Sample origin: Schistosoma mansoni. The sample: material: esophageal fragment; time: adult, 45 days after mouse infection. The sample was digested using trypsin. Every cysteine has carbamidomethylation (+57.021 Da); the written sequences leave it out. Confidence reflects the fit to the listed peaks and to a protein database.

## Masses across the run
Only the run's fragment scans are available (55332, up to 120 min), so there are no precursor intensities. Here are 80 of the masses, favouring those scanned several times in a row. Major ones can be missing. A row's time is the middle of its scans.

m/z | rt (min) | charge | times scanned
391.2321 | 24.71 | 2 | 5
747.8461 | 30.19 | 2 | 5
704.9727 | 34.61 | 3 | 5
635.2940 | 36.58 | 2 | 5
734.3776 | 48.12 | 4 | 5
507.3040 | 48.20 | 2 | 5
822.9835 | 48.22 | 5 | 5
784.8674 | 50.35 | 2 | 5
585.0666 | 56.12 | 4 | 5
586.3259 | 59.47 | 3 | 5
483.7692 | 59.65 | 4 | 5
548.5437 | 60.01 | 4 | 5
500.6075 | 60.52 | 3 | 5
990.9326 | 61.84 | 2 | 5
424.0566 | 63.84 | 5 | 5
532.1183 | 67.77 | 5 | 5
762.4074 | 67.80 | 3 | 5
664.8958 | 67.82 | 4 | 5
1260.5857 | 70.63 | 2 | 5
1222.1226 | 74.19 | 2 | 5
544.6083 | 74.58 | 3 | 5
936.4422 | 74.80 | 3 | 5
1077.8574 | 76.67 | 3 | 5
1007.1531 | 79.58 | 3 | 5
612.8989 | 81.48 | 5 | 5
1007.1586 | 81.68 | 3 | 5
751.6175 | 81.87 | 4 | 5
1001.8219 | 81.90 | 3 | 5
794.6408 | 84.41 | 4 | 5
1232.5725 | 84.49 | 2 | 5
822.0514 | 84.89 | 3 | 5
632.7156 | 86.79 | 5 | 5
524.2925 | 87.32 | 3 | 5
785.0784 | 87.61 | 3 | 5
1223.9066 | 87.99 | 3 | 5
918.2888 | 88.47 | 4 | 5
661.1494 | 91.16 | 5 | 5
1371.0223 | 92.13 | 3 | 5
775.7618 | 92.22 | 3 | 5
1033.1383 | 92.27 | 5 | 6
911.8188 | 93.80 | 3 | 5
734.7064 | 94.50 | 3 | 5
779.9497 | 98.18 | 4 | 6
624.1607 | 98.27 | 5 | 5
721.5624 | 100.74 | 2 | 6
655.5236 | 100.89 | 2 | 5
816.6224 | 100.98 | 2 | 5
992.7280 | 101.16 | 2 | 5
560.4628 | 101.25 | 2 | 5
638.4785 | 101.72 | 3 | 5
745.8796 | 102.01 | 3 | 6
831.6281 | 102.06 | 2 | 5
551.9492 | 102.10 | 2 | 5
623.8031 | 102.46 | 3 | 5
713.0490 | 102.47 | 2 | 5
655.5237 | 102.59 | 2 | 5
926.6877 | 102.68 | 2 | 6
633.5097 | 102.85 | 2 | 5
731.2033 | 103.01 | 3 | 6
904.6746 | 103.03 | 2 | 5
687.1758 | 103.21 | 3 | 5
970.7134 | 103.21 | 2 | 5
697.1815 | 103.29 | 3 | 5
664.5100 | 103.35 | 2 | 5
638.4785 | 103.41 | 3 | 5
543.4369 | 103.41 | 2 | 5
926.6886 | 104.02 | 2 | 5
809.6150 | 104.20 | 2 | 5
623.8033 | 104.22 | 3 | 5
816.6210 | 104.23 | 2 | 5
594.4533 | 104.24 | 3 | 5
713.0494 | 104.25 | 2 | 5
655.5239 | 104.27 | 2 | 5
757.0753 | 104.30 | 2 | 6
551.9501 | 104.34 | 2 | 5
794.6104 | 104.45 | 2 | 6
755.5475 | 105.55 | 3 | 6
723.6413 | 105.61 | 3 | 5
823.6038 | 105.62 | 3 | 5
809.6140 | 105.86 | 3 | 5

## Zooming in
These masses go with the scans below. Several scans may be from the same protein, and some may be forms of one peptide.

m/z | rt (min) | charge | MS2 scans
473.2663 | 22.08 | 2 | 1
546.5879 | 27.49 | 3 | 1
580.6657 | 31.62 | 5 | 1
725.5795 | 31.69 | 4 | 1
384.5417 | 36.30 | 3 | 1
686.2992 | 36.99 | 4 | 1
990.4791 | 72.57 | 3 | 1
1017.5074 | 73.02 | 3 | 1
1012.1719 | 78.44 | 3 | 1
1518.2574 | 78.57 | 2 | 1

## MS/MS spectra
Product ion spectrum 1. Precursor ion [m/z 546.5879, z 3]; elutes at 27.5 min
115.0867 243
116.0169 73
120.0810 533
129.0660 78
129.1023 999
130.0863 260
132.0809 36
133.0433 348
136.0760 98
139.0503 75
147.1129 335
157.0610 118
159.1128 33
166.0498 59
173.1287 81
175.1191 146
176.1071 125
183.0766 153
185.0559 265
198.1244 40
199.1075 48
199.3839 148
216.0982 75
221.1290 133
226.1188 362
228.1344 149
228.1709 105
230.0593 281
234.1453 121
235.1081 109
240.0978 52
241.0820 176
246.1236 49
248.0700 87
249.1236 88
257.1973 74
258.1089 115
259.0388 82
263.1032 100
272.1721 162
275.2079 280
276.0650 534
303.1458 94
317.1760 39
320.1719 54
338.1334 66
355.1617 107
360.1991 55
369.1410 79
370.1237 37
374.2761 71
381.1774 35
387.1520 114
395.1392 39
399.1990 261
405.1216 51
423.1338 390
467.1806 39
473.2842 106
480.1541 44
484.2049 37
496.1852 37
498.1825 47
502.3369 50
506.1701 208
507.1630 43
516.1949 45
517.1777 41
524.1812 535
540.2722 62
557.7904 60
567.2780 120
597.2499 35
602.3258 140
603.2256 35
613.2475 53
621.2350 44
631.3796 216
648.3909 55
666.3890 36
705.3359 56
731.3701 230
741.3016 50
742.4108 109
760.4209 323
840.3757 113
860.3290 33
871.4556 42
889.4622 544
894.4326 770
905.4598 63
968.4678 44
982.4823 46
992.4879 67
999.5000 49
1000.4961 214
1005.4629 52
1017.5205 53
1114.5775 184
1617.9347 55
Likeliest peptide: CDFTPQEEEQVKK
Estimated probability: 0.99
Explained peaks:
- F immonium, 120.0810
- y1-H2O, 129.1023
- y1-NH3, 130.0863
- a1, 133.0433
- y1, 147.1129
- a2, 248.0700
- y2-H2O, 257.1973
- y2, 275.2079
- b2, 276.0650
- int PQE, 355.1617
- int QEE-H2O, 369.1410
- y3, 374.2761
- int QEE, 387.1520
- a3, 395.1392
- b3-H2O, 405.1216
- b3, 423.1338
- int PQEE, 484.2049
- a4, 496.1852
- y4, 502.3369
- b4-H2O, 506.1701
- int QEEE, 516.1949
- b4, 524.1812
- y9++, 557.7904
- b5-H2O, 603.2256
- int PQEEE, 613.2475
- b5, 621.2350
- y5, 631.3796
- int PQEEEQ, 741.3016
- y6-H2O, 742.4108
- y6, 760.4209
- b7-H2O, 860.3290
- y7-H2O, 871.4556
- y7, 889.4622
- y8-NH3, 1000.4961
- y8, 1017.5205
- y9, 1114.5775

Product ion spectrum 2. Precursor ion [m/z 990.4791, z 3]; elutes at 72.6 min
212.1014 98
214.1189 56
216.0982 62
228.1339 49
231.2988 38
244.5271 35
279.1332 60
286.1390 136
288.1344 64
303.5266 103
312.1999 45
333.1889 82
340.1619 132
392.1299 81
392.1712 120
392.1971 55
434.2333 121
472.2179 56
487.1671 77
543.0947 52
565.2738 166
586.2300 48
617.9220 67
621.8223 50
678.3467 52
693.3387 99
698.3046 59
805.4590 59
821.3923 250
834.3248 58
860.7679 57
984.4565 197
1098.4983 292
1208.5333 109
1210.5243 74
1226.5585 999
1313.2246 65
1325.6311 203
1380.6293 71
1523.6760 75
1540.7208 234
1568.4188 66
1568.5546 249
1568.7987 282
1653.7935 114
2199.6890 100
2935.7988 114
Likeliest peptide: TTTWLCPNQTLLNTVQNYQQMTASR
Estimated probability: 0.90
Explained peaks:
- int PN, 212.1014
- int NT, 216.0982
- int LN, 228.1339
- b3-H2O, 286.1390
- int TW, 288.1344
- y3, 333.1889
- int PNQ, 340.1619
- y4, 434.2333
- b4-H2O, 472.2179
- y5, 565.2738
- y6, 693.3387
- y7, 821.3923
- y8, 984.4565
- y9, 1098.4983
- y10-H2O, 1208.5333
- y10, 1226.5585
- y11, 1325.6311
- y13-NH3, 1523.6760
- y13, 1540.7208
- y14, 1653.7935

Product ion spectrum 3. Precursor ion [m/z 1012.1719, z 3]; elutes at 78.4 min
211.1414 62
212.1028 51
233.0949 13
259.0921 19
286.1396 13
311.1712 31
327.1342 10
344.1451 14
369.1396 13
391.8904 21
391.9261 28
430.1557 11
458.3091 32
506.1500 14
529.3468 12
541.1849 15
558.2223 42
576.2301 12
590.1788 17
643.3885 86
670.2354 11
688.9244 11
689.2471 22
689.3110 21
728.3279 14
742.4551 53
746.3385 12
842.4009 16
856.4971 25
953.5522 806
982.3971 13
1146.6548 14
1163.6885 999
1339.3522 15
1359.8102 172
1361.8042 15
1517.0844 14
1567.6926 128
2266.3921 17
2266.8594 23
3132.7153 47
Likeliest peptide: TMLDDLGLEEQGDEEPVPLPNVNAGILR
Estimated probability: 0.90
Explained peaks:
- int PN, 212.1028
- b2, 233.0949
- int EE, 259.0921
- int DLG, 286.1396
- int PNV, 311.1712
- int LDD, 344.1451
- int EQGD, 430.1557
- y4, 458.3091
- y5, 529.3468
- b5-H2O, 558.2223
- b5, 576.2301
- y6, 643.3885
- b6, 689.3110
- b7-H2O, 728.3279
- y7, 742.4551
- b7, 746.3385
- y8, 856.4971
- y9, 953.5522
- y11-NH3, 1146.6548
- y11, 1163.6885
- y13, 1359.8102

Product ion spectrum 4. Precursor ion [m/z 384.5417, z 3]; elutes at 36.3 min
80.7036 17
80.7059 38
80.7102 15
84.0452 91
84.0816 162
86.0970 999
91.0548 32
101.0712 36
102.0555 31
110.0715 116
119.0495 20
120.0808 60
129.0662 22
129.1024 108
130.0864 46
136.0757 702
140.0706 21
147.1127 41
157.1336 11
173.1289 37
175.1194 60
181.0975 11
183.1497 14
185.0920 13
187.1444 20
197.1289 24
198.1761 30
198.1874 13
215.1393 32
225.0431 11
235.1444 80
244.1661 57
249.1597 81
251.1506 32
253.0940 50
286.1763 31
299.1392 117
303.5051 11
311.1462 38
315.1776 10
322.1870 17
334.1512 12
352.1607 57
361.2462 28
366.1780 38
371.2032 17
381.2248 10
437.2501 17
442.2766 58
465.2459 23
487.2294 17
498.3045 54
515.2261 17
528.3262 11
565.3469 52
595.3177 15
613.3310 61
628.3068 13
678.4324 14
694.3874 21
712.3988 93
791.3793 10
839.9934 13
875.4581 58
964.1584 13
Likeliest peptide: IYYVDHLTK
Estimated probability: 0.99
Explained peaks:
- K-NH3 immonium, 84.0816
- L/I immonium, 86.0970
- H immonium, 110.0715
- y1-H2O, 129.1024
- y1-NH3, 130.0864
- Y immonium, 136.0757
- y1, 147.1127
- int LT-CO, 187.1444
- int LT-H2O, 197.1289
- int LT, 215.1393
- a2, 249.1597
- int HL, 251.1506
- int DH, 253.0940
- int VDH, 352.1607
- y3, 361.2462
- int DHL, 366.1780
- int VDHL, 465.2459
- y4, 498.3045
- int YVDH, 515.2261
- y5-H2O, 595.3177
- y5, 613.3310
- y6-H2O, 694.3874
- y6, 712.3988
- b6, 791.3793
- y7, 875.4581

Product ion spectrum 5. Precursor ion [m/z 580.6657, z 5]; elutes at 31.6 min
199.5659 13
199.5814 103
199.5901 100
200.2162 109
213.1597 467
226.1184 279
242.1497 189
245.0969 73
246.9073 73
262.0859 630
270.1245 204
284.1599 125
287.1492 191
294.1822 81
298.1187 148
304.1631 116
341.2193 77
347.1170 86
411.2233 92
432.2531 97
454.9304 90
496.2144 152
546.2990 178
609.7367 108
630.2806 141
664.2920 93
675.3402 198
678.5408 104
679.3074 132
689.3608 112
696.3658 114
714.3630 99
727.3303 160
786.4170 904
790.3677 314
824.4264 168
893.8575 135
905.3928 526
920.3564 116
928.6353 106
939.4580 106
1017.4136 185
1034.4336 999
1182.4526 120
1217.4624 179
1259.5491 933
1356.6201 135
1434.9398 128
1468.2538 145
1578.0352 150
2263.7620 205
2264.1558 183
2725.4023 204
Likeliest peptide: VIQWCTYHKDDPPPQEDDENKER
Estimated probability: 0.99
Explained peaks:
- b2, 213.1597
- int PQ, 226.1184
- int IQ, 242.1497
- int CT, 262.0859
- y2, 304.1631
- b3, 341.2193
- int WC, 347.1170
- y3, 432.2531
- int HKDD, 496.2144
- y4, 546.2990
- y10++, 630.2806
- int PPPQED, 664.2920
- y5, 675.3402
- y12++, 727.3303
- y6, 790.3677
- y7, 905.3928
- y8-NH3, 1017.4136
- y8, 1034.4336
- y10, 1259.5491
- y11, 1356.6201

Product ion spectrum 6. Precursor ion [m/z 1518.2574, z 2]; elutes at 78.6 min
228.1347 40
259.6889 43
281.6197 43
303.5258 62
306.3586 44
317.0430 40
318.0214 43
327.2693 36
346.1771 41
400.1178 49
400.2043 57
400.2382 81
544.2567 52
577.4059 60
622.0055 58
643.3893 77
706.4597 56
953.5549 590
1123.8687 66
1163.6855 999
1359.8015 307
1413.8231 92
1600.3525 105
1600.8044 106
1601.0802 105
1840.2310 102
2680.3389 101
Likeliest peptide: TMLDDLGLEEQGDEEPVPLPNVNAGILR picked at isotope +1
Estimated probability: 0.60
Explained peaks:
- b3, 346.1771
- y6, 643.3893
- y9, 953.5549
- y11, 1163.6855
- y13, 1359.8015

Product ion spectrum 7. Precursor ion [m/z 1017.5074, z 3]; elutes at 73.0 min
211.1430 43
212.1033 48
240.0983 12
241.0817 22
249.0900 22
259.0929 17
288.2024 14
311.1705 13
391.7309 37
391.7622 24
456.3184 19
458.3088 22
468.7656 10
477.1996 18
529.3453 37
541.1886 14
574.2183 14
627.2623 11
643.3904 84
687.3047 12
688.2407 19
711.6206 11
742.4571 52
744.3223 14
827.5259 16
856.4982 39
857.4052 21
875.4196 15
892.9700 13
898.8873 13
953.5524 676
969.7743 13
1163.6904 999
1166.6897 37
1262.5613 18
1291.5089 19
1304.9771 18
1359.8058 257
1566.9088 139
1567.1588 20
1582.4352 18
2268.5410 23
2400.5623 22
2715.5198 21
Compared with scan 3, this peptide measures about 16.01 Da heavier. The peaks in common include that scan's y4, y5, y6, y7, y8, y9, y11 and y13.
Likeliest peptide: TM[Oxidation]LDDLGLEEQGDEEPVPLPNVNAGILR
Estimated probability: 0.90
Explained peaks:
- int PL, 211.1430
- int PN, 212.1033
- int EE-H2O, 241.0817
- b2, 249.0900
- int EE, 259.0929
- y2, 288.2024
- int PNV, 311.1705
- y4, 458.3088
- y9-NH3++, 468.7656
- b4, 477.1996
- y5, 529.3453
- b5-H2O, 574.2183
- y6, 643.3904
- b6-H2O, 687.3047
- y7, 742.4571
- b7-H2O, 744.3223
- y8, 856.4982
- b8-H2O, 857.4052
- b8, 875.4196
- y9, 953.5524
- y11, 1163.6904
- y13, 1359.8058

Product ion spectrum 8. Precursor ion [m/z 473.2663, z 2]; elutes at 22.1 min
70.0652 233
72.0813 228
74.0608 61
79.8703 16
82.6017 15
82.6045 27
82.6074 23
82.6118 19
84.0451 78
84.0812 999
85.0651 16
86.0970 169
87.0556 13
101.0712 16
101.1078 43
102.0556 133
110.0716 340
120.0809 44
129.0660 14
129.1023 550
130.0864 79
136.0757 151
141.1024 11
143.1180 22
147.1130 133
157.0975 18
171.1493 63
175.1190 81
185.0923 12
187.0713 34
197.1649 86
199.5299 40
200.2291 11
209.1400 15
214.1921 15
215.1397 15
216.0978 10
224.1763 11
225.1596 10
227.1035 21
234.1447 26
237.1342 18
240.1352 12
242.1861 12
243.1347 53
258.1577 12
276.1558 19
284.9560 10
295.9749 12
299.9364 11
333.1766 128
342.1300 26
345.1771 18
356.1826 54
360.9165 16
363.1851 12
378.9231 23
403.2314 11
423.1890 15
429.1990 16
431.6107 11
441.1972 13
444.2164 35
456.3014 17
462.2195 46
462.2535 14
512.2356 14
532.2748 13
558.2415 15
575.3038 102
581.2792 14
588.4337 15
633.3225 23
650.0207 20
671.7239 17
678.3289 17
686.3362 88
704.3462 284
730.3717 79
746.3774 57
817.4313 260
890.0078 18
Likeliest peptide: KIELEGEK
Estimated probability: 0.99
Explained peaks:
- E-H2O immonium, 84.0451
- K-NH3 immonium, 84.0812
- L/I immonium, 86.0970
- a1, 101.1078
- E immonium, 102.0556
- y1-H2O, 129.1023
- y1-NH3, 130.0864
- y1, 147.1130
- a2, 214.1921
- b2-H2O, 224.1763
- b2-NH3, 225.1596
- b4-NH3++, 234.1447
- b2, 242.1861
- y2, 276.1558
- y3, 333.1766
- int ELEG, 429.1990
- y4, 462.2195
- y5, 575.3038
- y6-H2O, 686.3362
- y6, 704.3462
- y7, 817.4313

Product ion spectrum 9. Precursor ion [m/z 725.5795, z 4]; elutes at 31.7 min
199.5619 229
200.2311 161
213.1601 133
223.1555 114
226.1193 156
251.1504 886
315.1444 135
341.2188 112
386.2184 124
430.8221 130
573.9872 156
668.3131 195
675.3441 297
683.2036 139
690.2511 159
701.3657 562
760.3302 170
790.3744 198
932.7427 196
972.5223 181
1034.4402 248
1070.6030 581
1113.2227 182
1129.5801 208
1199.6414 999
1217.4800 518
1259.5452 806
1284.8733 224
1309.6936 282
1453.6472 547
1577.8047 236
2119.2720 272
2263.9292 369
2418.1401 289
The same neutral mass as scan 5, in a different charge state and at about the same time. Recurring here: that scan's b2, b3, y5, y6, y8 and y10.
Likeliest peptide: VIQWCTYHKDDPPPQEDDENKER
Estimated probability: 0.90
Explained peaks:
- b2, 213.1601
- b3, 341.2188
- y5, 675.3441
- y6, 790.3744
- y8, 1034.4402
- y10, 1259.5452
- y12, 1453.6472

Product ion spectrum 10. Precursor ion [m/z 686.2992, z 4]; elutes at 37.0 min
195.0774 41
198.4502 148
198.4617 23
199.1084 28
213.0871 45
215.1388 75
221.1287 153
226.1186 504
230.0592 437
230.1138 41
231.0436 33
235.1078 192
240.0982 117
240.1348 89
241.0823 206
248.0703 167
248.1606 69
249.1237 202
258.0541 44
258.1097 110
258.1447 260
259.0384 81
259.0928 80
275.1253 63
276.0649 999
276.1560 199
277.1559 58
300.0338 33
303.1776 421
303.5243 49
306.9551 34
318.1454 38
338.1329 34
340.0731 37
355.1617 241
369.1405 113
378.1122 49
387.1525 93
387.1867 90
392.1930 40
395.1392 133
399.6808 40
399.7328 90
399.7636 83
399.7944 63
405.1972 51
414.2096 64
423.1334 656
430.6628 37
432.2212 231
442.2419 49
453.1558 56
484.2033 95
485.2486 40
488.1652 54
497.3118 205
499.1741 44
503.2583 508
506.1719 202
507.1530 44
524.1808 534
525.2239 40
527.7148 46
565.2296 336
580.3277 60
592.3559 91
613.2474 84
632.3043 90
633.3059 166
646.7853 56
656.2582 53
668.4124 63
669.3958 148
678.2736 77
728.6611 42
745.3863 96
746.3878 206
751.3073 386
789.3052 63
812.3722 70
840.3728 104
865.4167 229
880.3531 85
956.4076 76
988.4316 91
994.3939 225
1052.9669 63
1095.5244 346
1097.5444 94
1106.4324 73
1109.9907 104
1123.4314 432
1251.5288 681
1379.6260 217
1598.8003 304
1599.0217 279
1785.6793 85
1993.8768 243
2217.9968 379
Compared with scan 1, this peptide measures about 1104.43 Da heavier. Recurring here: that scan's b2, b3 and b4. Moved by the same mass, divided by the ion's charge: scan 1's y1 to 1251.5288 (y9 here), y2 to 1379.6260 (y10 here), y7 to 1993.8768 (y15 here), y9++ to 1109.9907 (y17++ here).
Likeliest peptide: CDFTPQEEEQVKKENEWCEEK
Estimated probability: 0.99
Explained peaks:
- int TP, 199.1084
- int FT-CO, 221.1287
- int PQ, 226.1186
- int QE-CO, 230.1138
- int QE-H2O, 240.0982
- int EE-H2O, 241.0823
- a2, 248.0703
- int FT, 249.1237
- b2-H2O, 258.0541
- int QE, 258.1097
- y2-H2O, 258.1447
- int EE, 259.0928
- b2, 276.0649
- y2, 276.1560
- int PQE, 355.1617
- int QEE-H2O, 369.1405
- int QEE, 387.1525
- y3-H2O, 387.1867
- a3, 395.1392
- y3, 405.1972
- b3, 423.1334
- int PQEE, 484.2033
- b4-H2O, 506.1719
- b4, 524.1808
- y4, 565.2296
- int PQEEE, 613.2474
- y5, 751.3073
- y6, 880.3531
- y15-H2O++, 988.4316
- y7, 994.3939
- y16-NH3++, 1052.9669
- y17++, 1109.9907
- y8, 1123.4314
- y9, 1251.5288
- y10, 1379.6260
- y15, 1993.8768

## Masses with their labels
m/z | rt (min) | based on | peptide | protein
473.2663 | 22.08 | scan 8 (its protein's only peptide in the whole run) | KIELEGEK | RRF domain-containing protein (A0A3Q0KCA4) (rests on one peptide)
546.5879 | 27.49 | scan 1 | CDFTPQEEEQVKK | S-phase kinase-associated protein 1 (G4VGF4)
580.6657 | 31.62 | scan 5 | VIQWCTYHKDDPPPQEDDENKER | S-phase kinase-associated protein 1 (G4VGF4)
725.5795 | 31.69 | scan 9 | VIQWCTYHKDDPPPQEDDENKER | S-phase kinase-associated protein 1 (G4VGF4)
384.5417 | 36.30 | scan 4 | IYYVDHLTK | HECT-type E3 ubiquitin transferase (G4VLH9)
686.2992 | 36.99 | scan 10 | CDFTPQEEEQVKKENEWCEEK | S-phase kinase-associated protein 1 (G4VGF4)
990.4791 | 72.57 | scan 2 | TTTWLCPNQTLLNTVQNYQQMTASR | HECT-type E3 ubiquitin transferase (G4VLH9)
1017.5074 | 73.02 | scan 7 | TM[Oxidation]LDDLGLEEQGDEEPVPLPNVNAGILR | S-phase kinase-associated protein 1 (G4VGF4)
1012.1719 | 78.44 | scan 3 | TMLDDLGLEEQGDEEPVPLPNVNAGILR | S-phase kinase-associated protein 1 (G4VGF4)
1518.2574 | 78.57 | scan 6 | TMLDDLGLEEQGDEEPVPLPNVNAGILR picked at isotope +1 (uncertain) | S-phase kinase-associated protein 1 (G4VGF4), if the peptide is right

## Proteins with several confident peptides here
- Scans 1, 3, 5, 7, 9 and 10: 4 peptides of S-phase kinase-associated protein 1 (G4VGF4). These scans cover residues 29-56, 58-80 and 143-163 of its 163 residues. Scan 6 may belong here too.
- Scans 2 and 4: 2 peptides of HECT-type E3 ubiquitin transferase (G4VLH9). These scans cover residues 264-272 and 305-329 of its 829 residues.